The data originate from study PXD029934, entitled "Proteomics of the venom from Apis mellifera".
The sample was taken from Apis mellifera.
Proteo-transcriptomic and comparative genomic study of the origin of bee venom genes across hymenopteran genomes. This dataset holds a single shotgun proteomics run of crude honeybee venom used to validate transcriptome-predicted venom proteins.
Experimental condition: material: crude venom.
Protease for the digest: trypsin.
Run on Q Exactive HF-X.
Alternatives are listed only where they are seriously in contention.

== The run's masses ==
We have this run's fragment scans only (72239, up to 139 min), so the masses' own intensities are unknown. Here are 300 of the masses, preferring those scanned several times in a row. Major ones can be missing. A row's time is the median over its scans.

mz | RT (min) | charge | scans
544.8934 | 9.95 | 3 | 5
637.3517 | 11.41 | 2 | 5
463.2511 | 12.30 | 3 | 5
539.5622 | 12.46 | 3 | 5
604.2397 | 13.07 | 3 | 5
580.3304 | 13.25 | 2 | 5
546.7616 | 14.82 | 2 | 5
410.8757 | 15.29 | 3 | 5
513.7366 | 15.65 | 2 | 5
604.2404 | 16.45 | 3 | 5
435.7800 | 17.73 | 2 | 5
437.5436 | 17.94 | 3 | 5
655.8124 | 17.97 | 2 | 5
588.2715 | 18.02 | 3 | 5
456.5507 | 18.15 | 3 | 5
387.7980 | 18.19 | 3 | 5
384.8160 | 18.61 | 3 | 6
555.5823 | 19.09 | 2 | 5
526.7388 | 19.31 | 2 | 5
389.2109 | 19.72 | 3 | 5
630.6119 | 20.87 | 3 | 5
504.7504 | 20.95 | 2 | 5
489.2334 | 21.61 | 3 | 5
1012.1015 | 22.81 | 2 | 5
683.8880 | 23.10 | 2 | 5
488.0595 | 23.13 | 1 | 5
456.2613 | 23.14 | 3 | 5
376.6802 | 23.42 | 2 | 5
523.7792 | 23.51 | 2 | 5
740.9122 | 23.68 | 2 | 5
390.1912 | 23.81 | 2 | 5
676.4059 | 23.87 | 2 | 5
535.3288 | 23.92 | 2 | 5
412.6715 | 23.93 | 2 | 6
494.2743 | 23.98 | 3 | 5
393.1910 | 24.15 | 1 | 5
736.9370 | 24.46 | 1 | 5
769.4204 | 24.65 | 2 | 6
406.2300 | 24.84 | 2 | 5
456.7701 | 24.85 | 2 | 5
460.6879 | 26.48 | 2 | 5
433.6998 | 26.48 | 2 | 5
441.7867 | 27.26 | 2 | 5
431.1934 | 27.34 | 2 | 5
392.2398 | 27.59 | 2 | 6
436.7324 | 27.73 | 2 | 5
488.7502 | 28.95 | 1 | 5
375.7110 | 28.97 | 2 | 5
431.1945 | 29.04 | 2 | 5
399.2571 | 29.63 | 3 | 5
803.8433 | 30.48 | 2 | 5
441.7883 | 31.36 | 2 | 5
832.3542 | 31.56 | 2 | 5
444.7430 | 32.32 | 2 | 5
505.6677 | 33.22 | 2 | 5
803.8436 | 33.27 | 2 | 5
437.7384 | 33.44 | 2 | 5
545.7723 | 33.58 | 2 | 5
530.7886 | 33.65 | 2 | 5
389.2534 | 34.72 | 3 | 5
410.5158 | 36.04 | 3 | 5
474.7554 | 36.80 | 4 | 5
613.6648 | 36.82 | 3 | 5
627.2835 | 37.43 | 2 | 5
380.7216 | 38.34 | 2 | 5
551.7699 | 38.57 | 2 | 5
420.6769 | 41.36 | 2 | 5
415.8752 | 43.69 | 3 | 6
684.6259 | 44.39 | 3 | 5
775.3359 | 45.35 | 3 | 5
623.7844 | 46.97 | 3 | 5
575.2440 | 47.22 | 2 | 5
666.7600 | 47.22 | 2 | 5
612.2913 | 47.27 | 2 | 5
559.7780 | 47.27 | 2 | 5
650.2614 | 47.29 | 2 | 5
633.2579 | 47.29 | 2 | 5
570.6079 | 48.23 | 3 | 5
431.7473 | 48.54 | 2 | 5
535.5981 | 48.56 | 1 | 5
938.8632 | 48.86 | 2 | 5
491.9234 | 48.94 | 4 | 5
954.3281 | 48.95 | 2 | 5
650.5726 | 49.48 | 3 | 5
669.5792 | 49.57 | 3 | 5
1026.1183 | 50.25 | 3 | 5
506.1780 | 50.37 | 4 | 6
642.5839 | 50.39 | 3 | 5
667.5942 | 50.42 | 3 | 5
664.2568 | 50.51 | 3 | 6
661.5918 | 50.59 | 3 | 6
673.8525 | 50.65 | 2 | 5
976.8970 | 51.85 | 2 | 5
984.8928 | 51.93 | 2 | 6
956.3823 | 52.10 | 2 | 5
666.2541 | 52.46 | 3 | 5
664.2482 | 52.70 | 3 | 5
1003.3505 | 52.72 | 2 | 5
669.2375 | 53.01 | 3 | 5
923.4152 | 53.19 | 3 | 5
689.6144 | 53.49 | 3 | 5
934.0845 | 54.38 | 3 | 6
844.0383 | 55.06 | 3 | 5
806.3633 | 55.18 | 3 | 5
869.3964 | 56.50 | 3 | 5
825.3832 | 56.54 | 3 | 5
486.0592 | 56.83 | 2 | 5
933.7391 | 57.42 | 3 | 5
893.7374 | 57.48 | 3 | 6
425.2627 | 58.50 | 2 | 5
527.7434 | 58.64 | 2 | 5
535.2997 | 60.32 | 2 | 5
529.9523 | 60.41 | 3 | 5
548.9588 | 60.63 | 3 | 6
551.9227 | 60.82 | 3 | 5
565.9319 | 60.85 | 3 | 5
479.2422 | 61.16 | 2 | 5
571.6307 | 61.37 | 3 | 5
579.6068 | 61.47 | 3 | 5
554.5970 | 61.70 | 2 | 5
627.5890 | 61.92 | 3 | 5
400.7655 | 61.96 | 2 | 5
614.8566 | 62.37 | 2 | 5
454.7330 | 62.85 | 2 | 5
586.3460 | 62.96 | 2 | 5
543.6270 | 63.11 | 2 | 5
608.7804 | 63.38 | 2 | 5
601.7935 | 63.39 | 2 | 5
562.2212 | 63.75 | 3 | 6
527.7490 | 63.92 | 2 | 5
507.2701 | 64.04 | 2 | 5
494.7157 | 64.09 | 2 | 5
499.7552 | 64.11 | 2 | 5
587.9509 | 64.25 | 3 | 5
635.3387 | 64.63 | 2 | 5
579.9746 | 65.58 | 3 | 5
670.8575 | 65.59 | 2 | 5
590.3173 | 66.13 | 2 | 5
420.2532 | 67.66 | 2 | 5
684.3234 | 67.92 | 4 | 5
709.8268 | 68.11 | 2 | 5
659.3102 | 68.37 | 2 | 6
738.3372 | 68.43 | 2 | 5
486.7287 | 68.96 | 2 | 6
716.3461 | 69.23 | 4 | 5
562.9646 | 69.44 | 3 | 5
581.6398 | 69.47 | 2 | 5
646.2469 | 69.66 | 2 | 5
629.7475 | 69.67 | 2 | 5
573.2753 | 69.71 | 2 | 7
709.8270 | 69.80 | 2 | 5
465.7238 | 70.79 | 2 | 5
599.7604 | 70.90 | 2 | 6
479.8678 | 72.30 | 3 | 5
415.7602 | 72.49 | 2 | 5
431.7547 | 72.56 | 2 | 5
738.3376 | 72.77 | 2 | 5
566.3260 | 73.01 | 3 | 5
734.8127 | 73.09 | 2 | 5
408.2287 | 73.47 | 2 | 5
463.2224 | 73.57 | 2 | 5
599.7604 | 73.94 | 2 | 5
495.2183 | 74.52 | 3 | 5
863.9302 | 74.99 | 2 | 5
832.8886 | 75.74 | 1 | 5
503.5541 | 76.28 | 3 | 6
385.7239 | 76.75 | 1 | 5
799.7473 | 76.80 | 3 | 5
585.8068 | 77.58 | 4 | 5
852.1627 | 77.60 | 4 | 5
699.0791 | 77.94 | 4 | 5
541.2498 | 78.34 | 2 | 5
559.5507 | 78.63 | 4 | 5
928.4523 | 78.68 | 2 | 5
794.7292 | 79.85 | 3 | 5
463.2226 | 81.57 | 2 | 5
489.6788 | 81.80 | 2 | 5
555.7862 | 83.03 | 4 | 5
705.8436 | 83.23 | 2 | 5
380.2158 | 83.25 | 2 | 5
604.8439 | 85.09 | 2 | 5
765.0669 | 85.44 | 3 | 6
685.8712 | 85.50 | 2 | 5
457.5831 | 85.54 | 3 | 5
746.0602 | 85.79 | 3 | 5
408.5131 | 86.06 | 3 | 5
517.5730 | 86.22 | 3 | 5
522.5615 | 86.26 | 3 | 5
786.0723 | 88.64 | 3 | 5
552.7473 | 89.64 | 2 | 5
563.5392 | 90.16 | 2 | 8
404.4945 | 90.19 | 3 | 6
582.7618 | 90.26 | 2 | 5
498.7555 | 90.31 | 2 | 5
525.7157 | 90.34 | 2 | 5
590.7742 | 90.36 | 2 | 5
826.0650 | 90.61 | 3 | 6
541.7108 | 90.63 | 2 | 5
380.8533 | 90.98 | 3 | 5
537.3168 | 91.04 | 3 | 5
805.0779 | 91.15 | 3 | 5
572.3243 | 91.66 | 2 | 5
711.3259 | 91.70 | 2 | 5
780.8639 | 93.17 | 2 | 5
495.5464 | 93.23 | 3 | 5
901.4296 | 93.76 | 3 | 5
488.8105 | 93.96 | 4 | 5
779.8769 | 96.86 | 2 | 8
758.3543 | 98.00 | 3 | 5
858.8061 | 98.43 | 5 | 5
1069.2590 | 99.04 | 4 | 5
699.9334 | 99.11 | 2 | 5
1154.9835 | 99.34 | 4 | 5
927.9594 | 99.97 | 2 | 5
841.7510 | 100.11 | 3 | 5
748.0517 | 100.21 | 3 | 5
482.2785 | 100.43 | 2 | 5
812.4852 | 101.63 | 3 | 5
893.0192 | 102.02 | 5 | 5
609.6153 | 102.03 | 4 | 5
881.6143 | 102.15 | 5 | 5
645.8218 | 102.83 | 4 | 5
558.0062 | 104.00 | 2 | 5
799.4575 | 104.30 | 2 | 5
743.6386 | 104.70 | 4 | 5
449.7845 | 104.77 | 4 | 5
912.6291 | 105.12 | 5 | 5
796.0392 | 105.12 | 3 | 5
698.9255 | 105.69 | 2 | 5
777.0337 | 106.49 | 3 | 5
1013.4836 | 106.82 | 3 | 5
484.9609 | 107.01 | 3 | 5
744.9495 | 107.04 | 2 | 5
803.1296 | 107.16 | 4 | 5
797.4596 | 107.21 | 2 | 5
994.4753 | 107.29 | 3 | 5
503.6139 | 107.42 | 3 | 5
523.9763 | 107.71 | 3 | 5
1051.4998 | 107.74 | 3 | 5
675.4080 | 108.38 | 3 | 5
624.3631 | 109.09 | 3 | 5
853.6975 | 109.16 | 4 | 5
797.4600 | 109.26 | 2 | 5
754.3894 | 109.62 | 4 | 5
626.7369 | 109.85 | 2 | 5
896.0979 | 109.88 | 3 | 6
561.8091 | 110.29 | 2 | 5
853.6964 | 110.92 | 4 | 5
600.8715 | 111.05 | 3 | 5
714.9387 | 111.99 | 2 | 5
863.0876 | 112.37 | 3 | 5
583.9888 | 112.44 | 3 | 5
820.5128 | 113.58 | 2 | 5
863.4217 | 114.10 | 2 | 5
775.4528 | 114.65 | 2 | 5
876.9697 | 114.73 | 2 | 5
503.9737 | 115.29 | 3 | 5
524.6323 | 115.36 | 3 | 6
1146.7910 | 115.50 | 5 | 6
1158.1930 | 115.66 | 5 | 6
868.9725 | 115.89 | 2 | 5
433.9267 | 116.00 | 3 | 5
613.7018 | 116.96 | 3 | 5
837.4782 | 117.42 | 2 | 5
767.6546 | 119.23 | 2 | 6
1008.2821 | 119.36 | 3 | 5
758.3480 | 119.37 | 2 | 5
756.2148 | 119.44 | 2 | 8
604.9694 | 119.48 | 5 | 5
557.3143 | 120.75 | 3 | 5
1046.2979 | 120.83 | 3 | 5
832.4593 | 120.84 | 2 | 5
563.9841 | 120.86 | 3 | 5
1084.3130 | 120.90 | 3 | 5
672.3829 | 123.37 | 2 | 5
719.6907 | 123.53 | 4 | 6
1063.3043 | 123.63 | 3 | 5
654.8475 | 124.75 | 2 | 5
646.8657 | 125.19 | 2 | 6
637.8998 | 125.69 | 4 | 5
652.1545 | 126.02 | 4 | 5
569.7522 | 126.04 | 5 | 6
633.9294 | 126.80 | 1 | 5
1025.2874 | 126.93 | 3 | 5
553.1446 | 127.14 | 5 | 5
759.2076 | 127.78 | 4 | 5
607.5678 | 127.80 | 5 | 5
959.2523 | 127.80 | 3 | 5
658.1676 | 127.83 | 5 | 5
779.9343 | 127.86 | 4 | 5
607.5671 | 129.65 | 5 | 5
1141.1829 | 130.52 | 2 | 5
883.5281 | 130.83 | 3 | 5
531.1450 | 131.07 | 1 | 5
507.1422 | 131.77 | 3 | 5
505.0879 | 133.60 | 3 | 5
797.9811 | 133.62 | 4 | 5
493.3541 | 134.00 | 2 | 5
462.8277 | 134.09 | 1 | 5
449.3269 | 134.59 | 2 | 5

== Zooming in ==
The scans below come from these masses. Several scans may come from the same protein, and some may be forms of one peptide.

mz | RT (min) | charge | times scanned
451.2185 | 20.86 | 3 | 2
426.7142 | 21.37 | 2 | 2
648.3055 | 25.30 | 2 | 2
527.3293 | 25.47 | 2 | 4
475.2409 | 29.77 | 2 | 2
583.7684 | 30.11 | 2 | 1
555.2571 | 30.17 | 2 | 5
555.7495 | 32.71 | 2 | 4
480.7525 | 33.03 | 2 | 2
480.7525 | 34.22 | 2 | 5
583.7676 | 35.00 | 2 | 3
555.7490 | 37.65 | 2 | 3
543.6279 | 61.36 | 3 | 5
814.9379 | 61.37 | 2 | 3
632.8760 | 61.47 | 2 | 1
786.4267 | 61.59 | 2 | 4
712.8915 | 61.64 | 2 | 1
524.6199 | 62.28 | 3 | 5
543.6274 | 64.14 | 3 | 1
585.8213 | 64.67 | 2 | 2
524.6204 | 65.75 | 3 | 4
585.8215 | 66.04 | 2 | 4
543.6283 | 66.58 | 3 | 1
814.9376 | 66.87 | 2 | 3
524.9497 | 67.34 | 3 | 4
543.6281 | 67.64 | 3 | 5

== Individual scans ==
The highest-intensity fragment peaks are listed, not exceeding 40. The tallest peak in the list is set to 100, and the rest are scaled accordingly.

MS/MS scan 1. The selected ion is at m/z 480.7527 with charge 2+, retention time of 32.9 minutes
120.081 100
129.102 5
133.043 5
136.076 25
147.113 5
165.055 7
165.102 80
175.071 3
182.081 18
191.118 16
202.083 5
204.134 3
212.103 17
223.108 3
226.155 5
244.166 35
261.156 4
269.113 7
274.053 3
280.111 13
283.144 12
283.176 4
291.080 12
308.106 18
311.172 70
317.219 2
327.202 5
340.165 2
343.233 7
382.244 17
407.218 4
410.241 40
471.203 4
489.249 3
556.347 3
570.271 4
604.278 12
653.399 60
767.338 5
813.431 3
Top hit: FC[+57.0215]PNVVPK (0.99)
Identified fragments:
imm F: 120.081
y(1)-H2O: 129.102
imm C(cam): 133.043
y(1): 147.113
y(2)-H2O: 226.155
y(2): 244.166
a(2): 280.111
b(2): 308.106
internal PNV: 311.172
y(6)++: 327.202
y(3): 343.233
y(7)++: 407.218
internal PNVV: 410.241
internal C[+57.0215]PNV: 471.203
y(5): 556.347
y(6): 653.399
y(7): 813.431

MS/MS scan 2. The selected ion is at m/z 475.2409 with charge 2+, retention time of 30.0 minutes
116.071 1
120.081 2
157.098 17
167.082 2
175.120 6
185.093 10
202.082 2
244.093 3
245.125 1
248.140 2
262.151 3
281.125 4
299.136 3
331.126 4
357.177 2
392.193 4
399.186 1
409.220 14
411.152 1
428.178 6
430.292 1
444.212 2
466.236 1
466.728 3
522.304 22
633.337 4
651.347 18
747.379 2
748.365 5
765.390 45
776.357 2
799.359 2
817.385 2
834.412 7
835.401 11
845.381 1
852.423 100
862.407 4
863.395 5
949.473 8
Top hit: PSNEIFSR (0.99)
Identified fragments:
imm F: 120.081
a(2): 157.098
b(2)-H2O: 167.082
y(1): 175.120
b(2): 185.093
internal SN: 202.082
internal NE: 244.093
y(2)-NH3: 245.125
y(2): 262.151
b(3)-H2O: 281.125
b(3): 299.136
internal SNE: 331.126
internal NEI: 357.177
y(3)-NH3: 392.193
y(3): 409.220
b(4)-NH3: 411.152
b(4): 428.178
internal SNEI: 444.212
prec-H2O++: 466.236
prec-NH3++: 466.728
y(4): 522.304
y(5)-H2O: 633.337
y(5): 651.347
y(6)-H2O: 747.379
y(6)-NH3: 748.365
y(6): 765.390
y(7)-H2O: 834.412
y(7)-NH3: 835.401
y(7): 852.423
prec: 949.473

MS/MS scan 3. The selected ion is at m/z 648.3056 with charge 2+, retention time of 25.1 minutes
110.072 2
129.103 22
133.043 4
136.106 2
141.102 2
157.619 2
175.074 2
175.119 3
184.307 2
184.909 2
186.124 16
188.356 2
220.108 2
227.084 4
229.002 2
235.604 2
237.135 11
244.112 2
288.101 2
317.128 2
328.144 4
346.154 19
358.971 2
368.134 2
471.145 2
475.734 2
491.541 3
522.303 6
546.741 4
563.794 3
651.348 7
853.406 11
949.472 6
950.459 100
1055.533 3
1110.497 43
Against scan 2, the neutral mass is about 346.13 Da heavier. Shared peaks include that scan's y(1), y(4) and y(5).
Top hit: GKC[+57.0215]PSN[+0.9840]EIFSR (0.98)
Identified fragments:
imm C(cam): 133.043
y(1): 175.119
b(2): 186.124
b(3)-H2O: 328.144
b(3): 346.154
y(8)++: 475.734
y(4): 522.303
y(9)-H2O++: 546.741
y(5): 651.348
y(7): 853.406
y(8): 950.459
y(9): 1110.497

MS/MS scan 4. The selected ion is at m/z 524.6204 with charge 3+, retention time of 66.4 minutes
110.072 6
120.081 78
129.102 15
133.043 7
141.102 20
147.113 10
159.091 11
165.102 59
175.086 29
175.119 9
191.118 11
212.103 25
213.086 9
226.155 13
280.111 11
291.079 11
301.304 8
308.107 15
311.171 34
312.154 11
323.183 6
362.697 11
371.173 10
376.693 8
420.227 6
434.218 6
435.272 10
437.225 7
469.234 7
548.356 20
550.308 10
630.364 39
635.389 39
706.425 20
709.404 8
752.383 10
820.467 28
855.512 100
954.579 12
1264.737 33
Compared with scan 1, the neutral mass is about 611.35 Da heavier. Recurring here: that scan's b(2) and y(1). Moved by the same mass: scan 1's y(2) to 855.512 (y(7) here), y(3) to 954.579 (y(8) here), y(6) to 1264.737 (y(11) here).
Top hit: FC[+57.0215]PNVVPKPLC[+57.0215]IK (0.99)
Identified fragments:
imm F: 120.081
y(1)-H2O: 129.102
imm C(cam): 133.043
y(1): 147.113
a(2): 280.111
b(2): 308.107
internal PNV: 311.171
internal PLC[+57.0215]: 371.173
y(3): 420.227
y(5): 630.364
internal PNVVPK: 635.389
internal PKPLC[+57.0215]I: 709.404
y(7): 855.512
y(8): 954.579
y(11): 1264.737

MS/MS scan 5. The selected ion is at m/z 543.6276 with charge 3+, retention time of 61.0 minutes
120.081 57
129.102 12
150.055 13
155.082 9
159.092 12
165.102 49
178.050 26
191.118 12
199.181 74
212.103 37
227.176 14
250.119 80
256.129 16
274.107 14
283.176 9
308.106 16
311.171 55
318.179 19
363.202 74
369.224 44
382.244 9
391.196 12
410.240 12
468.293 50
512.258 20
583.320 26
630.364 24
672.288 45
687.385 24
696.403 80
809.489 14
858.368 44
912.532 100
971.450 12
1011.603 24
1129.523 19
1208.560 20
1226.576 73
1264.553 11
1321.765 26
Top hit: FC[+57.0215]PNVVPK[+57.0215]PLC[+57.0215]IK (0.30); FC[+57.0215]PNVVPKPLC[+57.0215]IK[+57.0215] (0.05)
Too few site-determining ions to place the modification firmly.
Identified fragments for the leading candidate:
imm F: 120.081
y(1)-H2O: 129.102
b(2): 308.106
y(5): 630.364
y(7): 912.532
y(8): 1011.603
y(11): 1321.765

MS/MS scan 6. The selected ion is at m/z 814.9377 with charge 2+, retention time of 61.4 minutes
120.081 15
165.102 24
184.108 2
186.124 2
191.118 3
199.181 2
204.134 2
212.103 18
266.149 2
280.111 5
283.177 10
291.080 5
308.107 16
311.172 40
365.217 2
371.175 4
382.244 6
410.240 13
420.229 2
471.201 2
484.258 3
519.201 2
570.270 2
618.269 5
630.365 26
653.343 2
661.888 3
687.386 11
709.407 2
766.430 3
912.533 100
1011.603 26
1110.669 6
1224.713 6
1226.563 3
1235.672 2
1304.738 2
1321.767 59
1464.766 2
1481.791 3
Top hit: FC[+57.0215]PNVVPK[+57.0215]PLC[+57.0215]IK (0.35); FC[+57.0215]PNVVPKPLC[+57.0215]IK[+57.0215] (0.35)
Too few site-determining ions to place the modification firmly.
Identified fragments for the leading candidate:
imm F: 120.081
internal PN-CO: 184.108
internal PN: 212.103
a(2): 280.111
internal PK[+57.0215]: 283.177
b(2): 308.107
internal PNV: 311.172
internal PLC[+57.0215]: 371.175
internal VPK[+57.0215]: 382.244
internal PNVV: 410.240
y(3): 420.229
internal C[+57.0215]PNV: 471.201
internal PLC[+57.0215]I: 484.258
b(4): 519.201
b(5): 618.269
y(5): 630.365
internal PK[+57.0215]PLC[+57.0215]: 653.343
internal PK[+57.0215]PLC[+57.0215]I: 766.430
y(7): 912.533
y(8): 1011.603
y(9): 1110.669
y(10): 1224.713
y(11)-NH3: 1304.738
y(11): 1321.767
y(12): 1481.791

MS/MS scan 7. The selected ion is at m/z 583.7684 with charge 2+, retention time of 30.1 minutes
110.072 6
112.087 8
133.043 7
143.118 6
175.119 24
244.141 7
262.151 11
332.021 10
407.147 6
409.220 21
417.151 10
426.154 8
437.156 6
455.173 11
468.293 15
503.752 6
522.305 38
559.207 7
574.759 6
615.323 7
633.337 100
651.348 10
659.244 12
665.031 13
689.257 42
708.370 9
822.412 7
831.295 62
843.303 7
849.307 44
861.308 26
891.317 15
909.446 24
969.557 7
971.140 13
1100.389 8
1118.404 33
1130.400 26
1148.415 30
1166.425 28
Against scan 2, this peptide measures about 217.06 Da heavier. Shared peaks include that scan's y(1), y(2), y(3) and y(4).
Top hit: C[+57.0215]PSNE[+57.0215]IFSR (0.70)
Identified fragments:
imm R-NH3: 112.087
a(1): 133.043
y(1): 175.119
y(2)-H2O: 244.141
y(2): 262.151
y(3): 409.220
y(8)++: 503.752
y(4): 522.305
prec-H2O++: 574.759
y(5): 708.370
y(6): 822.412
y(7): 909.446

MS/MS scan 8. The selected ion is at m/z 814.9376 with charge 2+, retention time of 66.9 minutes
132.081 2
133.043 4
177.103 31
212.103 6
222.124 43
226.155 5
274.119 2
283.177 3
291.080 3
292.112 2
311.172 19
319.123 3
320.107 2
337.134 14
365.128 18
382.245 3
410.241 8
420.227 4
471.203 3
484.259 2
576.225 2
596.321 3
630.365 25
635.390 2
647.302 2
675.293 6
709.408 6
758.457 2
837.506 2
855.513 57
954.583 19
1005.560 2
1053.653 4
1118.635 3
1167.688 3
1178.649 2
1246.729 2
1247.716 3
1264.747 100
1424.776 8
Against scan 4, this peptide measures about 57.02 Da heavier. The peaks in common include that scan's y(3), y(5), y(7), y(8) and y(11). Moved by the same mass: that scan's b(2) to 365.128.
Top hit: [+57.0215]-FC[+57.0215]PNVVPKPLC[+57.0215]IK (0.85)
Identified fragments:
imm C(cam): 133.043
a(1): 177.103
internal PN: 212.103
internal PK: 226.155
internal PNV: 311.172
a(2): 337.134
b(2): 365.128
internal PNVV: 410.241
y(3): 420.227
internal C[+57.0215]PNV: 471.203
internal PLC[+57.0215]I: 484.259
b(4): 576.225
b(10)-H2O++: 596.321
y(5): 630.365
internal PNVVPK: 635.390
a(5): 647.302
b(5): 675.293
internal PKPLC[+57.0215]I: 709.408
y(6): 758.457
y(7): 855.513
y(8): 954.583
y(9): 1053.653
y(10): 1167.688
y(11)-NH3: 1247.716
y(11): 1264.747
y(12): 1424.776

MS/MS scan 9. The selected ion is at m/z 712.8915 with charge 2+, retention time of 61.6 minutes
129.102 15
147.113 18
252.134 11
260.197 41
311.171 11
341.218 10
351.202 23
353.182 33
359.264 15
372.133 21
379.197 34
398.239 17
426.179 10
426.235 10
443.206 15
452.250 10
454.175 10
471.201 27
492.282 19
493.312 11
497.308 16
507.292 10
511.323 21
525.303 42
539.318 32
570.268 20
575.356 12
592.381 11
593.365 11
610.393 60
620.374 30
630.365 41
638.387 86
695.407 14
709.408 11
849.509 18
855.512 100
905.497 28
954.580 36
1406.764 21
Against scan 4, this peptide measures about 147.07 Da lighter. The peaks in common include scan 4's y(1), y(5), y(7) and y(8).
Top hit: C[+57.0215]PNVVPKPLC[+57.0215]IK (0.99)
Identified fragments:
y(1)-H2O: 129.102
y(1): 147.113
y(2): 260.197
internal PNV: 311.171
b(3): 372.133
a(4): 443.206
b(4)-NH3: 454.175
b(4): 471.201
internal PNVVP: 507.292
b(5): 570.268
y(5): 630.365
internal PKPLC[+57.0215]I: 709.408
y(7): 855.512
y(8): 954.580

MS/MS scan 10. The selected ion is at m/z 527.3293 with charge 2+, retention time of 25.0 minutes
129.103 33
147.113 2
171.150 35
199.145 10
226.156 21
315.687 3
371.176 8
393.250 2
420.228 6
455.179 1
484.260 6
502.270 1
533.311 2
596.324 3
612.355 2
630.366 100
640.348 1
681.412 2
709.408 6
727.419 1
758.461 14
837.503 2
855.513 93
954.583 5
Against scan 9, the neutral mass is about 371.12 Da lighter. The peaks in common include that scan's y(1), y(5), y(7) and y(8). Moved by the same mass: that scan's b(5) to 199.145 (b(2) here).
Top hit: VVPKPLC[+57.0215]IK (0.99)
Identified fragments:
y(1)-H2O: 129.103
y(1): 147.113
a(2): 171.150
b(2): 199.145
internal PK: 226.156
y(5)++: 315.687
internal PLC[+57.0215]: 371.176
y(3): 420.228
internal PLC[+57.0215]I: 484.260
y(4): 533.311
internal PKPLC[+57.0215]: 596.324
y(5): 630.366
internal PKPLC[+57.0215]I: 709.408
y(6): 758.461
y(7): 855.513
y(8): 954.583

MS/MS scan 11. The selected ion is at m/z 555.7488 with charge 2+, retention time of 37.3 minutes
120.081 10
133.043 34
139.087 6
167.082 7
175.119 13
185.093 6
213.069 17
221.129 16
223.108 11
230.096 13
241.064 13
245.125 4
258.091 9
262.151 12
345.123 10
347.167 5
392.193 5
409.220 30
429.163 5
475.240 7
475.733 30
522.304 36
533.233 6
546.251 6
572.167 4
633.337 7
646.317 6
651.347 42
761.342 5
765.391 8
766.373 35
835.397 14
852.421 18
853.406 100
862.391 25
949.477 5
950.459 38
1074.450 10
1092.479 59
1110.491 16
Compared with scan 3, the neutral mass is about 185.11 Da lighter. The peaks in common include scan 3's y(1), y(4), y(5), y(7), y(8) and y(8)++.
Top hit: C[+57.0215]PSN[+0.9840]EIFSR (0.99)
Identified fragments:
imm F: 120.081
a(1): 133.043
internal PS-H2O: 167.082
y(1): 175.119
internal PS: 185.093
a(2): 230.096
y(2)-NH3: 245.125
b(2): 258.091
y(2): 262.151
b(3): 345.123
y(3)-NH3: 392.193
y(3): 409.220
internal PSN[+0.9840]E: 429.163
y(8)++: 475.733
y(4): 522.304
b(5)-NH3: 572.167
y(5)-H2O: 633.337
y(5): 651.347
y(6): 766.373
y(7)-H2O: 835.397
y(7): 853.406
y(8): 950.459
prec: 1110.491

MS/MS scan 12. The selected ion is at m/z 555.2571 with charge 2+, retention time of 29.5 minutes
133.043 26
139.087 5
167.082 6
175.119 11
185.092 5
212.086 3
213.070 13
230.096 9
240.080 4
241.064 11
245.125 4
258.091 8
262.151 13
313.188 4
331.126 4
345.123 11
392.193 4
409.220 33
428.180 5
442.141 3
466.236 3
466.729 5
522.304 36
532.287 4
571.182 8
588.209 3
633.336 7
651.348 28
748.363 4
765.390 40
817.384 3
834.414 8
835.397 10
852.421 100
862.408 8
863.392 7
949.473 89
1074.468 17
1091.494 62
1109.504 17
Against scan 11, the neutral mass is about 0.98 Da lighter. Shared peaks include scan 11's b(2), b(3), y(1), y(2), y(3), y(4) and y(5). Moved by the same mass: that scan's y(6) to 765.390, y(7) to 852.421, y(8) to 949.473.
Top hit: C[+57.0215]PSNEIFSR (0.99)
Identified fragments:
a(1): 133.043
internal PS-H2O: 167.082
y(1): 175.119
internal PS: 185.092
a(2): 230.096
b(2)-H2O: 240.080
y(2)-NH3: 245.125
b(2): 258.091
y(2): 262.151
internal SNE: 331.126
b(3): 345.123
y(3)-NH3: 392.193
y(3): 409.220
internal PSNE: 428.180
b(4)-NH3: 442.141
y(8)-H2O++: 466.236
y(8)-NH3++: 466.729
y(4): 522.304
b(5)-NH3: 571.182
b(5): 588.209
y(5)-H2O: 633.336
y(5): 651.348
y(6)-NH3: 748.363
y(6): 765.390
y(7)-H2O: 834.414
y(7)-NH3: 835.397
y(7): 852.421
y(8): 949.473
prec: 1109.504

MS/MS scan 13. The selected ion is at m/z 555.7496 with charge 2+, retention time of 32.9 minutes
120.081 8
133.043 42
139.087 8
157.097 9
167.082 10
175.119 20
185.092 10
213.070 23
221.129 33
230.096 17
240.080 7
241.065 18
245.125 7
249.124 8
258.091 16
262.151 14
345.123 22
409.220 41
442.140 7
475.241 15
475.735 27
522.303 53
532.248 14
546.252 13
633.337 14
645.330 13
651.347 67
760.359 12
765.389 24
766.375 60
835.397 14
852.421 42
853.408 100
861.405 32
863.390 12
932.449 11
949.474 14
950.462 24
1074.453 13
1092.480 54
Same precursor as scan 11, but 4 min earlier. Recurring here: that scan's y(2), y(3), y(4), y(5), y(6), y(7), y(8) and y(8)++.
Top hit: C[+57.0215]PSN[+0.9840]EIFSR (0.99)
Identified fragments:
imm F: 120.081
a(1): 133.043
internal PS-CO: 157.097
internal PS-H2O: 167.082
y(1): 175.119
internal PS: 185.092
a(2): 230.096
b(2)-H2O: 240.080
y(2)-NH3: 245.125
b(2): 258.091
y(2): 262.151
b(3): 345.123
y(3): 409.220
b(4)-H2O: 442.140
y(8)++: 475.735
y(4): 522.303
y(5)-H2O: 633.337
y(5): 651.347
y(6): 766.375
y(7)-H2O: 835.397
y(7): 853.408
y(8)-H2O: 932.449
y(8): 950.462

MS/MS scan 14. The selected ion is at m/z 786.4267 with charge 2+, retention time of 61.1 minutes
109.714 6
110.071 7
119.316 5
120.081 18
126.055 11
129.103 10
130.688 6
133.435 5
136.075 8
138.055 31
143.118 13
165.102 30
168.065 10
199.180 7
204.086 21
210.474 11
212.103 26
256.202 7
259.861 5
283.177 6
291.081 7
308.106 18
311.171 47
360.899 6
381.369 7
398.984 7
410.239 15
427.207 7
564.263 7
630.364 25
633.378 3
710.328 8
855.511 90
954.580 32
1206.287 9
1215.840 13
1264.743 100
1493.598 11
The same neutral mass as scan 4, in a different charge state, but 5 min earlier. The peaks in common include that scan's b(2), y(5), y(7), y(8) and y(11).
Top hit: FC[+57.0215]PNVVPKPLC[+57.0215]IK (0.90)
Identified fragments:
imm F: 120.081
y(1)-H2O: 129.103
internal PN: 212.103
b(2): 308.106
internal PNV: 311.171
internal PNVV: 410.239
y(5): 630.364
y(7): 855.511
y(8): 954.580
y(11): 1264.743

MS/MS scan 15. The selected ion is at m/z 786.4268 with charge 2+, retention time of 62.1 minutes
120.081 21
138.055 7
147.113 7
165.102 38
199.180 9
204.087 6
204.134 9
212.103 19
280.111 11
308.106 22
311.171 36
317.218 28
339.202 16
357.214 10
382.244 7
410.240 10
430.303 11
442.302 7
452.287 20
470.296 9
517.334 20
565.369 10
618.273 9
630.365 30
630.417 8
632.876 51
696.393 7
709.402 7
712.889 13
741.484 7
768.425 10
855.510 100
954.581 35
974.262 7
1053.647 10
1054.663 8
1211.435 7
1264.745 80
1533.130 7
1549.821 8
Same precursor as scan 14. The peaks in common include that scan's b(2), y(5), y(7), y(8) and y(11).
Top hit: FC[+57.0215]PNVVPKPLC[+57.0215]IK (0.99)
Identified fragments:
imm F: 120.081
y(1): 147.113
internal PN: 212.103
a(2): 280.111
b(2): 308.106
internal PNV: 311.171
internal PNVV: 410.240
b(5): 618.273
y(5): 630.365
y(11)++: 632.876
internal PKPLC[+57.0215]I: 709.402
y(12)++: 712.889
y(7): 855.510
y(8): 954.581
y(9): 1053.647
y(11): 1264.745

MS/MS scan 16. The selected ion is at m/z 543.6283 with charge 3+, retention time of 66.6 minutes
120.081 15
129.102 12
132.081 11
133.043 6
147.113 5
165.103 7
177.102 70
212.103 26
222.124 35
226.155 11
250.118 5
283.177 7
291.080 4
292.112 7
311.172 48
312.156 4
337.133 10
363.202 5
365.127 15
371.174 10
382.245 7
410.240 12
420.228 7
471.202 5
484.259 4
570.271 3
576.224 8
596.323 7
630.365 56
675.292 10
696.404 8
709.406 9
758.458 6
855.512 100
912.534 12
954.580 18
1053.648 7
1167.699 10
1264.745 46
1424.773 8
The same neutral mass as scan 8, at another charge and at about the same time. Recurring here: scan 8's y(5), y(6), y(7), y(8), y(9), y(10), y(11) and y(12).
Top hit: [+57.0215]-FC[+57.0215]PNVVPKPLC[+57.0215]IK (0.85)
Identified fragments:
imm F: 120.081
y(1)-H2O: 129.102
imm C(cam): 133.043
y(1): 147.113
a(1): 177.102
internal PN: 212.103
internal PK: 226.155
internal PNV: 311.172
a(2): 337.133
b(2): 365.127
internal PLC[+57.0215]: 371.174
internal PNVV: 410.240
y(3): 420.228
internal C[+57.0215]PNV: 471.202
internal PLC[+57.0215]I: 484.259
b(4): 576.224
b(10)-H2O++: 596.323
y(5): 630.365
b(5): 675.292
internal PKPLC[+57.0215]I: 709.406
y(6): 758.458
y(7): 855.512
y(8): 954.580
y(9): 1053.648
y(10): 1167.699
y(11): 1264.745
y(12): 1424.773

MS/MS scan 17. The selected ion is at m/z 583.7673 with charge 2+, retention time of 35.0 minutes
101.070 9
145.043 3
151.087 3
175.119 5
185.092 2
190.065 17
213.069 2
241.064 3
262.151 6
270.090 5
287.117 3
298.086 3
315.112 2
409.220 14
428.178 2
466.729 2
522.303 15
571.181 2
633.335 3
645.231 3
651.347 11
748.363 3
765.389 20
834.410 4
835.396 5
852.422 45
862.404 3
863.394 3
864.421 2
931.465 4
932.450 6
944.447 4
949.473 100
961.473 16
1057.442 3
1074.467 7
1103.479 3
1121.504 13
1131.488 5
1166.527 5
Against scan 12, this peptide measures about 57.02 Da heavier. Shared peaks include that scan's y(1), y(2), y(3), y(4), y(5), y(6), y(7) and y(8). Shifted by that mass: that scan's b(2) to 315.112, b(5) to 645.231.
Top hit: [+57.0215]-C[+57.0215]PSNEIFSR (0.90)
Identified fragments:
y(1): 175.119
internal PS: 185.092
a(1): 190.065
y(2): 262.151
a(2): 287.117
b(2): 315.112
y(3): 409.220
internal PSNE: 428.178
y(8)-NH3++: 466.729
y(4): 522.303
y(5)-H2O: 633.335
b(5): 645.231
y(5): 651.347
y(6)-NH3: 748.363
y(6): 765.389
y(7)-H2O: 834.410
y(7)-NH3: 835.396
y(7): 852.422
y(8)-H2O: 931.465
y(8)-NH3: 932.450
y(8): 949.473
prec: 1166.527

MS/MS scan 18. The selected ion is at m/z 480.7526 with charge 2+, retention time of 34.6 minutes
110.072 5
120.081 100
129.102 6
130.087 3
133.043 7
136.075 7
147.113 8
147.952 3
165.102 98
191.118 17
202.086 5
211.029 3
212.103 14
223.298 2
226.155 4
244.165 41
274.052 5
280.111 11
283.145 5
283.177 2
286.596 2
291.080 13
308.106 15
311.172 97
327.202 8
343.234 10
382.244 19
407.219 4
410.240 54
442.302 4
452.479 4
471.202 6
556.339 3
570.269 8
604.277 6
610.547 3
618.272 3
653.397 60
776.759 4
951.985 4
The same precursor as scan 1, but 2 min later. Recurring here: that scan's b(2), y(1), y(2), y(3), y(5), y(6), y(6)++ and y(7)++.
Top hit: FC[+57.0215]PNVVPK (0.99)
Identified fragments:
imm F: 120.081
y(1)-H2O: 129.102
y(1)-NH3: 130.087
imm C(cam): 133.043
y(1): 147.113
internal PN: 212.103
y(2)-H2O: 226.155
y(2): 244.165
a(2): 280.111
b(2): 308.106
internal PNV: 311.172
y(6)++: 327.202
y(3): 343.234
y(7)++: 407.219
internal PNVV: 410.240
y(4): 442.302
internal C[+57.0215]PNV: 471.202
y(5): 556.339
b(5): 618.272
y(6): 653.397

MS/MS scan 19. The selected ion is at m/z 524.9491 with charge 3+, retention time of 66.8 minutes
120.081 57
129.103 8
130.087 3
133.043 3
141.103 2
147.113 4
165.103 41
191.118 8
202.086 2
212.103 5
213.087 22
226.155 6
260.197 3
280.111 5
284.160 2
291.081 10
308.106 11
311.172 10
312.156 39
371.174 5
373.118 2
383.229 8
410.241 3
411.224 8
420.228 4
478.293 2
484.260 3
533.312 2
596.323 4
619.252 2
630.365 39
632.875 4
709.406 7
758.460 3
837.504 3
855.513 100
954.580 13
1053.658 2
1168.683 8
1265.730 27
Compared with scan 4, the neutral mass is about 0.99 Da heavier. The peaks in common include that scan's b(2), y(1), y(3), y(5), y(7) and y(8). Shifted by that mass: scan 4's y(11) to 1265.730.
Top hit: FC[+57.0215]PN[+0.9840]VVPKPLC[+57.0215]IK (0.98)
Identified fragments:
imm F: 120.081
y(1)-H2O: 129.103
y(1)-NH3: 130.087
imm C(cam): 133.043
y(1): 147.113
internal PN[+0.9840]: 213.087
internal PK: 226.155
y(2): 260.197
a(2): 280.111
b(2): 308.106
internal PN[+0.9840]V: 312.156
internal PLC[+57.0215]: 371.174
internal C[+57.0215]PN[+0.9840]: 373.118
internal PN[+0.9840]VV: 411.224
y(3): 420.228
internal PLC[+57.0215]I: 484.260
y(4): 533.312
internal PKPLC[+57.0215]: 596.323
b(5): 619.252
y(5): 630.365
internal PKPLC[+57.0215]I: 709.406
y(6): 758.460
y(7): 855.513
y(8): 954.580
y(9): 1053.658
y(10): 1168.683
y(11): 1265.730

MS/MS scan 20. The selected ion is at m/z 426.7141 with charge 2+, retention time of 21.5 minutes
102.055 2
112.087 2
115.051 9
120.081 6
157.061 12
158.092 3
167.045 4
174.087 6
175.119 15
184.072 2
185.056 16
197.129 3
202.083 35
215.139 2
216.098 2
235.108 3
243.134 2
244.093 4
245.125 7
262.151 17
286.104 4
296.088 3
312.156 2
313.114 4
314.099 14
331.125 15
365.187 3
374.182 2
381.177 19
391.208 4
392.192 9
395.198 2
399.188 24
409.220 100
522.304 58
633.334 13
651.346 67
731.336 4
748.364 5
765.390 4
Against scan 2, the neutral mass is about 97.05 Da lighter. Shared peaks include scan 2's y(1), y(2), y(3), y(4), y(5) and y(6). Moved by the same mass: scan 2's b(3) to 202.083 (b(2) here), b(4) to 331.125 (b(3) here).
Top hit: SNEIFSR (0.99)
Identified fragments:
imm E: 102.055
imm R-NH3: 112.087
imm F: 120.081
y(1)-NH3: 158.092
a(2): 174.087
y(1): 175.119
b(2)-H2O: 184.072
b(2)-NH3: 185.056
b(2): 202.083
internal EI-CO: 215.139
internal NE-CO: 216.098
internal FS: 235.108
internal EI: 243.134
internal NE: 244.093
y(2)-NH3: 245.125
y(2): 262.151
b(3)-H2O: 313.114
b(3)-NH3: 314.099
b(3): 331.125
y(3)-H2O: 391.208
y(3)-NH3: 392.192
y(3): 409.220
y(4): 522.304
y(5)-H2O: 633.334
y(5): 651.346
y(6)-NH3: 748.364
y(6): 765.390

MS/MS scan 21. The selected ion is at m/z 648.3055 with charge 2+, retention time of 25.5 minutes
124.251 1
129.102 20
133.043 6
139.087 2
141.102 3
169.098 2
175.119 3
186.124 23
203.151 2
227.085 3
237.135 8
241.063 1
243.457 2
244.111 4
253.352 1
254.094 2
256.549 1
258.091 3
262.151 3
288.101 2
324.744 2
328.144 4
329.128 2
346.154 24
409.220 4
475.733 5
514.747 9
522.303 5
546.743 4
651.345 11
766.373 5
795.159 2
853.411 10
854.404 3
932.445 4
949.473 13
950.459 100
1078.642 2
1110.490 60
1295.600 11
The same precursor as scan 3 and at about the same time. The peaks in common include scan 3's b(3), y(1), y(4), y(5), y(7), y(8), y(8)++ and y(9).
Top hit: GKC[+57.0215]PSN[+0.9840]EIFSR (0.99)
Identified fragments:
imm C(cam): 133.043
b(2)-NH3: 169.098
y(1): 175.119
b(2): 186.124
internal C[+57.0215]P: 258.091
y(2): 262.151
b(3)-H2O: 328.144
b(3)-NH3: 329.128
b(3): 346.154
y(3): 409.220
y(8)++: 475.733
y(4): 522.303
y(9)-H2O++: 546.743
y(5): 651.345
y(6): 766.373
y(7): 853.411
y(8)-H2O: 932.445
y(8): 950.459
y(9): 1110.490
prec: 1295.600

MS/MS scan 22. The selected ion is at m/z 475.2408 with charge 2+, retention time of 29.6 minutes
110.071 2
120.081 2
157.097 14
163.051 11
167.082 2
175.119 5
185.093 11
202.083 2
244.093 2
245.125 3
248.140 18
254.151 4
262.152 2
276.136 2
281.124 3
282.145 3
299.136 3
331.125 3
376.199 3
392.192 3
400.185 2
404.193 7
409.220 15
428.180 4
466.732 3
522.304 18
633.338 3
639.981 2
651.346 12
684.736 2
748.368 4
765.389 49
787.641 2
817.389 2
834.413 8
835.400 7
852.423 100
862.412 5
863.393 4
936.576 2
The same precursor as scan 2 and at about the same time. Recurring here: scan 2's b(4), y(1), y(2), y(3), y(4), y(5), y(6) and y(7).
Top hit: PSNEIFSR (0.99)
Identified fragments:
imm F: 120.081
a(2): 157.097
b(2)-H2O: 167.082
y(1): 175.119
b(2): 185.093
internal SN: 202.083
internal NE: 244.093
y(2)-NH3: 245.125
y(2): 262.152
b(3)-H2O: 281.124
b(3): 299.136
internal SNE: 331.125
y(3)-NH3: 392.192
a(4): 400.185
y(3): 409.220
b(4): 428.180
prec-NH3++: 466.732
y(4): 522.304
y(5)-H2O: 633.338
y(5): 651.346
y(6)-NH3: 748.368
y(6): 765.389
y(7)-H2O: 834.413
y(7)-NH3: 835.400
y(7): 852.423

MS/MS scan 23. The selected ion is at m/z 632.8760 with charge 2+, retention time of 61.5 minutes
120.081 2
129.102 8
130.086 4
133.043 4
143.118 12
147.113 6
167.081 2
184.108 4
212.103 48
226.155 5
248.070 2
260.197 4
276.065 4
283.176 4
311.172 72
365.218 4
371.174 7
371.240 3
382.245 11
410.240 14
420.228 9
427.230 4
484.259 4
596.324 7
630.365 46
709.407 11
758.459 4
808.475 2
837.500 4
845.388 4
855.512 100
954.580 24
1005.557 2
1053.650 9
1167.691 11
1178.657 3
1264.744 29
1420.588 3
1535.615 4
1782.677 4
Relative to scan 9, the neutral mass is about 160.03 Da lighter. Recurring here: scan 9's y(1), y(2), y(5), y(7) and y(8). Moved by the same mass: that scan's b(3) to 212.103 (b(2) here), b(4) to 311.172 (b(3) here), b(5) to 410.240 (b(4) here).
Top hit: PNVVPKPLC[+57.0215]IK (0.99)
Identified fragments:
y(1)-H2O: 129.102
y(1)-NH3: 130.086
imm C(cam): 133.043
y(1): 147.113
a(2): 184.108
b(2): 212.103
internal PK: 226.155
y(2): 260.197
a(3): 283.176
b(3): 311.172
internal PLC[+57.0215]: 371.174
a(4): 382.245
b(4): 410.240
y(3): 420.228
internal PLC[+57.0215]I: 484.259
internal PKPLC[+57.0215]: 596.324
y(5): 630.365
internal PKPLC[+57.0215]I: 709.407
y(6): 758.459
y(7): 855.512
y(8): 954.580
b(9): 1005.557
y(9): 1053.650
y(10): 1167.691
prec: 1264.744

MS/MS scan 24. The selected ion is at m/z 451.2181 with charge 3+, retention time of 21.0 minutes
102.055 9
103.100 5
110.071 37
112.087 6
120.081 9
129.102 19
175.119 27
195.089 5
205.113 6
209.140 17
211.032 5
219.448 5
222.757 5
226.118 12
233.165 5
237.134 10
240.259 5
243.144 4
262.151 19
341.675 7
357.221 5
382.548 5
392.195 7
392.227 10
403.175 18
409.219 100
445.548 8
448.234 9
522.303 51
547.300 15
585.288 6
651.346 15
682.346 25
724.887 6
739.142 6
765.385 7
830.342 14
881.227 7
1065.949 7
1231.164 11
Against scan 3, this peptide measures about 56.04 Da heavier. Shared peaks include scan 3's y(1), y(4) and y(5).
Top hit: [+57.0215]-GKC[+57.0215]PSNEIFSR (0.55); GK[+57.0215]C[+57.0215]PSNEIFSR (0.15)
Too few site-determining ions to place the modification firmly.
Identified fragments for the leading candidate:
imm E: 102.055
imm R-NH3: 112.087
imm F: 120.081
y(1): 175.119
y(3)++: 205.113
b(2)-NH3: 226.118
b(2): 243.144
y(2): 262.151
y(3)-NH3: 392.195
b(3): 403.175
y(3): 409.219
prec-NH3+++: 445.548
y(4): 522.303
y(5): 651.346
y(6): 765.385
b(7): 830.342

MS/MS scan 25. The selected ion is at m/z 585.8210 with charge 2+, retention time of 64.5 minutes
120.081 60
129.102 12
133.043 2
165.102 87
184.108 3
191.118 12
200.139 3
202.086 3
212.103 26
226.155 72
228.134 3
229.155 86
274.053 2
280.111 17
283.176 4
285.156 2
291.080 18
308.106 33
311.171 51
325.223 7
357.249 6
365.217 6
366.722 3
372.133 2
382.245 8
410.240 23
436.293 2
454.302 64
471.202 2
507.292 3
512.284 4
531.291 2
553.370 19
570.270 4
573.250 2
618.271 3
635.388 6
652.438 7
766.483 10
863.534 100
Compared with scan 1, the neutral mass is about 210.14 Da heavier. Recurring here: scan 1's b(2). Moved by the same mass: that scan's y(1) to 357.249 (y(3) here), y(2) to 454.302 (y(4) here), y(3) to 553.370 (y(5) here), y(5) to 766.483 (y(7) here), y(6) to 863.534 (y(8) here).
Top hit: FC[+57.0215]PNVVPKPL (0.99)
Identified fragments:
imm F: 120.081
imm C(cam): 133.043
internal PN-CO: 184.108
internal PN: 212.103
internal PK: 226.155
y(2): 229.155
a(2): 280.111
b(2): 308.106
internal PNV: 311.171
internal VPK: 325.223
y(3): 357.249
internal C[+57.0215]PN: 372.133
internal PNVV: 410.240
y(4)-H2O: 436.293
y(4): 454.302
internal C[+57.0215]PNV: 471.202
internal PNVVP: 507.292
y(9)++: 512.284
y(5): 553.370
b(5): 618.271
internal PNVVPK: 635.388
y(6): 652.438
y(7): 766.483
y(8): 863.534

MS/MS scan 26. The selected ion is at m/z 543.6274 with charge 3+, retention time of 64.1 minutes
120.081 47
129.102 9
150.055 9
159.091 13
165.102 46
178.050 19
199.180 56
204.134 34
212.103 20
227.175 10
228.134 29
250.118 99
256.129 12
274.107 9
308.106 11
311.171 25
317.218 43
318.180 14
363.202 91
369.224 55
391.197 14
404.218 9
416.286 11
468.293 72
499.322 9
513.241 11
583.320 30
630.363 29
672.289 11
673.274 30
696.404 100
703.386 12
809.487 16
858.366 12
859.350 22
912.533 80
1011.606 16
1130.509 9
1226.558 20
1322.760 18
Top hit: FC[+57.0215]PNVVPK[+57.0215]PLC[+57.0215]IK (0.25); FC[+57.0215]PNVVPKPLC[+57.0215]IK[+57.0215] (0.15)
Too few site-determining ions to place the modification firmly.
Identified fragments for the leading candidate:
imm F: 120.081
y(1)-H2O: 129.102
b(2): 308.106
y(5): 630.363
y(7): 912.533
y(8): 1011.606

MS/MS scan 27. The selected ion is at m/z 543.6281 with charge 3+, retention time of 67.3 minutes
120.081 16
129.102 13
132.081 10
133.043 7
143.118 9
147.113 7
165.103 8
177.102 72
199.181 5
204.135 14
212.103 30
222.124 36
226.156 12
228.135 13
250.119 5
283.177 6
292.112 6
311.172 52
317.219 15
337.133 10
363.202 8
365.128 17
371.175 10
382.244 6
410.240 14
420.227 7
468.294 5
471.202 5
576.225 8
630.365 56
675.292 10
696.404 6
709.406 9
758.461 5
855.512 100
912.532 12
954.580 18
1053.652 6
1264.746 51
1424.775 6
The same precursor as scan 16. Shared peaks include that scan's y(3), y(5), y(6), y(7), y(8), y(9), y(11) and y(12).
Top hit: [+57.0215]-FC[+57.0215]PNVVPKPLC[+57.0215]IK (0.85)
Identified fragments:
imm F: 120.081
y(1)-H2O: 129.102
imm C(cam): 133.043
y(1): 147.113
a(1): 177.102
internal PN: 212.103
internal PK: 226.156
internal PNV: 311.172
a(2): 337.133
b(2): 365.128
internal PLC[+57.0215]: 371.175
internal PNVV: 410.240
y(3): 420.227
internal C[+57.0215]PNV: 471.202
b(4): 576.225
y(5): 630.365
b(5): 675.292
internal PKPLC[+57.0215]I: 709.406
y(6): 758.461
y(7): 855.512
y(8): 954.580
y(9): 1053.652
y(11): 1264.746
y(12): 1424.775

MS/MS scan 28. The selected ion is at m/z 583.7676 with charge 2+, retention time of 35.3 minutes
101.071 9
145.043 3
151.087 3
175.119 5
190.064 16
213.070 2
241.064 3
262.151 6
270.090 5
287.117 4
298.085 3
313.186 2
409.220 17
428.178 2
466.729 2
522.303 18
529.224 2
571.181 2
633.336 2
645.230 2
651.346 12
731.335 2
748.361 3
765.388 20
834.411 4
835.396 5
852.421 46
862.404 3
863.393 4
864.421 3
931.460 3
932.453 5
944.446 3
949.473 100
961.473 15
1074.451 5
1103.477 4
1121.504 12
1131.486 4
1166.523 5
Same precursor as scan 17 and at about the same time. Recurring here: scan 17's y(1), y(2), y(3), y(4), y(5), y(6), y(7) and y(8).
Top hit: [+57.0215]-C[+57.0215]PSNEIFSR (0.90)
Identified fragments:
y(1): 175.119
a(1): 190.064
y(2): 262.151
a(2): 287.117
y(3): 409.220
internal PSNE: 428.178
y(8)-NH3++: 466.729
y(4): 522.303
y(5)-H2O: 633.336
b(5): 645.230
y(5): 651.346
y(6)-NH3: 748.361
y(6): 765.388
y(7)-H2O: 834.411
y(7)-NH3: 835.396
y(7): 852.421
y(8)-H2O: 931.460
y(8)-NH3: 932.453
y(8): 949.473
prec: 1166.523

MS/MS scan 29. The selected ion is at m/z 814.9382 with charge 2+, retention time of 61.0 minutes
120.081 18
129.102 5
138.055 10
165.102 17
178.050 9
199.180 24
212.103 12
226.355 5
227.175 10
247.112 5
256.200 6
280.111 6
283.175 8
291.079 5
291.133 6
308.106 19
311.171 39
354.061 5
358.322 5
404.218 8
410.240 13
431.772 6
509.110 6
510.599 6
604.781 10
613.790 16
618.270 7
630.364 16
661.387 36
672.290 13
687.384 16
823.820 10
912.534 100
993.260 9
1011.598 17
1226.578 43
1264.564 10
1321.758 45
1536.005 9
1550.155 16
Top hit: FC[+57.0215]PNVVPK[+57.0215]PLC[+57.0215]IK (0.35)
Identified fragments:
imm F: 120.081
y(1)-H2O: 129.102
internal PN: 212.103
a(2): 280.111
internal PK[+57.0215]: 283.175
b(2): 308.106
internal PNV: 311.171
internal PNVV: 410.240
b(5): 618.270
y(5): 630.364
y(11)++: 661.387
y(7): 912.534
y(8): 1011.598
y(11): 1321.758

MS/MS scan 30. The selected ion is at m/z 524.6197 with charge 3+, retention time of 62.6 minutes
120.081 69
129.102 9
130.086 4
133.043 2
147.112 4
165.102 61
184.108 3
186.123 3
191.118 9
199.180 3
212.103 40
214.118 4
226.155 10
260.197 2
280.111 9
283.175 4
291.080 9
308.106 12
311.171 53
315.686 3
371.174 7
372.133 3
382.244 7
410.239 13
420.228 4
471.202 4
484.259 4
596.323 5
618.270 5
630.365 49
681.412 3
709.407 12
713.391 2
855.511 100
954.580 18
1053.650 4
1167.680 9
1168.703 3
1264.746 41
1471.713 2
The same neutral mass as scan 14, at another charge, but 2 min later. The peaks in common include that scan's b(2), y(5), y(7), y(8) and y(11).
Top hit: FC[+57.0215]PNVVPKPLC[+57.0215]IK (0.99)
Identified fragments:
imm F: 120.081
y(1)-H2O: 129.102
y(1)-NH3: 130.086
imm C(cam): 133.043
y(1): 147.112
internal PN-CO: 184.108
internal NV-CO: 186.123
internal PN: 212.103
internal NV: 214.118
internal PK: 226.155
y(2): 260.197
a(2): 280.111
b(2): 308.106
internal PNV: 311.171
y(5)++: 315.686
internal PLC[+57.0215]: 371.174
internal C[+57.0215]PN: 372.133
internal PNVV: 410.239
y(3): 420.228
internal C[+57.0215]PNV: 471.202
internal PLC[+57.0215]I: 484.259
internal PKPLC[+57.0215]: 596.323
b(5): 618.270
y(5): 630.365
internal PKPLC[+57.0215]I: 709.407
y(7): 855.511
y(8): 954.580
y(9): 1053.650
y(11): 1264.746

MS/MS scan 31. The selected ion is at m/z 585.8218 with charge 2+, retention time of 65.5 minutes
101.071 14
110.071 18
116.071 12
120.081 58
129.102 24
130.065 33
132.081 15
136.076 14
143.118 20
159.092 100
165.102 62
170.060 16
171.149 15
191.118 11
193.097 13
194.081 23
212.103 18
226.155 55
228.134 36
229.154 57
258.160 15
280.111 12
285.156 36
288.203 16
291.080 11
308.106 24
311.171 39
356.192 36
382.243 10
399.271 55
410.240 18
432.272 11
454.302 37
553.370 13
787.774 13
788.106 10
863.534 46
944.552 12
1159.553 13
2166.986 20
Same precursor as scan 25. Shared peaks include scan 25's b(2), y(2), y(4), y(5) and y(8).
Top hit: FC[+57.0215]PNVVPKPL (0.85)
Identified fragments:
imm F: 120.081
y(2): 229.154
a(2): 280.111
b(2): 308.106
internal PNV: 311.171
internal PNVV: 410.240
y(8)++: 432.272
y(4): 454.302
y(5): 553.370
y(8): 863.534

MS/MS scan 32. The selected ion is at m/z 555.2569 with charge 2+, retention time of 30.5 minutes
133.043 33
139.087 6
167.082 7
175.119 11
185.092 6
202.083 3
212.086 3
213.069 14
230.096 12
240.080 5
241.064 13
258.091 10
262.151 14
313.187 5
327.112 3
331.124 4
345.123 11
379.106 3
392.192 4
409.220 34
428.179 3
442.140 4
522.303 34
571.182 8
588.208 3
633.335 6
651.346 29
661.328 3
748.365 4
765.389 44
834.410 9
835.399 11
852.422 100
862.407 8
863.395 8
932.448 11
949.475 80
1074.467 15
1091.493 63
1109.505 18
The same precursor as scan 12. The peaks in common include scan 12's y(1), y(2), y(3), y(4), y(5), y(6), y(7) and y(8).
Top hit: C[+57.0215]PSNEIFSR (0.99)
Identified fragments:
a(1): 133.043
internal PS-H2O: 167.082
y(1): 175.119
internal PS: 185.092
internal SN: 202.083
a(2): 230.096
b(2)-H2O: 240.080
b(2): 258.091
y(2): 262.151
b(3)-H2O: 327.112
internal SNE: 331.124
b(3): 345.123
y(3)-NH3: 392.192
y(3): 409.220
internal PSNE: 428.179
b(4)-NH3: 442.140
y(4): 522.303
b(5)-NH3: 571.182
b(5): 588.208
y(5)-H2O: 633.335
y(5): 651.346
y(6)-NH3: 748.365
y(6): 765.389
y(7)-H2O: 834.410
y(7)-NH3: 835.399
y(7): 852.422
y(8)-NH3: 932.448
y(8): 949.475
prec: 1109.505

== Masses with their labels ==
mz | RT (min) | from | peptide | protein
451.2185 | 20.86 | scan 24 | [+57.0215]-GKC[+57.0215]PSNEIFSR (uncertain) | Allergen Api m 6.03 / Api m 6.04 (P83563), if the peptide is right
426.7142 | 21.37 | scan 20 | SNEIFSR | Allergen Api m 6.03 / Api m 6.04 (P83563)
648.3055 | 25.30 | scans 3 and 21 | GKC[+57.0215]PSN[+0.9840]EIFSR | Allergen Api m 6.03 / Api m 6.04 (P83563)
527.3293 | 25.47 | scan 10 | VVPKPLC[+57.0215]IK | Allergen Api m 6.03 / Api m 6.04 (P83563)
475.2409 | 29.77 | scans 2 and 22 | PSNEIFSR | Allergen Api m 6.03 / Api m 6.04 (P83563)
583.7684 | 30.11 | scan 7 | C[+57.0215]PSNE[+57.0215]IFSR (uncertain) | Allergen Api m 6.03 / Api m 6.04 (P83563), if the peptide is right
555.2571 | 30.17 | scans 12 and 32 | C[+57.0215]PSNEIFSR | Allergen Api m 6.03 / Api m 6.04 (P83563)
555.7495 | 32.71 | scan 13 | C[+57.0215]PSN[+0.9840]EIFSR | Allergen Api m 6.03 / Api m 6.04 (P83563)
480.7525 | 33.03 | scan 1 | FC[+57.0215]PNVVPK | Allergen Api m 6.03 / Api m 6.04 (P83563)
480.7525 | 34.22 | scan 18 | FC[+57.0215]PNVVPK | Allergen Api m 6.03 / Api m 6.04 (P83563)
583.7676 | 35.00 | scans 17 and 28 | [+57.0215]-C[+57.0215]PSNEIFSR | Allergen Api m 6.03 / Api m 6.04 (P83563)
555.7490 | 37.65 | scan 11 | C[+57.0215]PSN[+0.9840]EIFSR | Allergen Api m 6.03 / Api m 6.04 (P83563)
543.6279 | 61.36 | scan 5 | FC[+57.0215]PNVVPK[+57.0215]PLC[+57.0215]IK (only a guess) | Allergen Api m 6.03 / Api m 6.04 (P83563), if the peptide is right
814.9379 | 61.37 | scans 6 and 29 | FC[+57.0215]PNVVPK[+57.0215]PLC[+57.0215]IK (only a guess) | Allergen Api m 6.03 / Api m 6.04 (P83563), if the peptide is right
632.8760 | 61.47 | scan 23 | PNVVPKPLC[+57.0215]IK | Allergen Api m 6.03 / Api m 6.04 (P83563)
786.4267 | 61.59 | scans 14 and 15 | FC[+57.0215]PNVVPKPLC[+57.0215]IK | Allergen Api m 6.03 / Api m 6.04 (P83563)
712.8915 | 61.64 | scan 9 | C[+57.0215]PNVVPKPLC[+57.0215]IK | Allergen Api m 6.03 / Api m 6.04 (P83563)
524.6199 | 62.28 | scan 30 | FC[+57.0215]PNVVPKPLC[+57.0215]IK | Allergen Api m 6.03 / Api m 6.04 (P83563)
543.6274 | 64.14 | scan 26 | FC[+57.0215]PNVVPK[+57.0215]PLC[+57.0215]IK (only a guess) | Allergen Api m 6.03 / Api m 6.04 (P83563), if the peptide is right
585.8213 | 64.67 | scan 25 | FC[+57.0215]PNVVPKPL | Allergen Api m 6.03 / Api m 6.04 (P83563)
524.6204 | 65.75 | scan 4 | FC[+57.0215]PNVVPKPLC[+57.0215]IK | Allergen Api m 6.03 / Api m 6.04 (P83563)
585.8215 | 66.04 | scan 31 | FC[+57.0215]PNVVPKPL | Allergen Api m 6.03 / Api m 6.04 (P83563)
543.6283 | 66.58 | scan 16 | [+57.0215]-FC[+57.0215]PNVVPKPLC[+57.0215]IK | Allergen Api m 6.03 / Api m 6.04 (P83563)
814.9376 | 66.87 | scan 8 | [+57.0215]-FC[+57.0215]PNVVPKPLC[+57.0215]IK | Allergen Api m 6.03 / Api m 6.04 (P83563)
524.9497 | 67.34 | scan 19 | FC[+57.0215]PN[+0.9840]VVPKPLC[+57.0215]IK | Allergen Api m 6.03 / Api m 6.04 (P83563)
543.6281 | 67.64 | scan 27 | [+57.0215]-FC[+57.0215]PNVVPKPLC[+57.0215]IK | Allergen Api m 6.03 / Api m 6.04 (P83563)

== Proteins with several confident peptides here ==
- Scans 1, 2, 3, 4, 8, 9, 10, 11, 12, 13, 14, 15, 16, 17, 18, 19, 20, 21, 22, 23, 25, 27, 28, 30, 31 and 32: 10 peptides of Allergen Api m 6.03 / Api m 6.04 (P83563). These scans cover residues 35-45 and 53-65 of its 92 residues. Scans 5, 6, 7, 24, 26 and 29 may belong here too.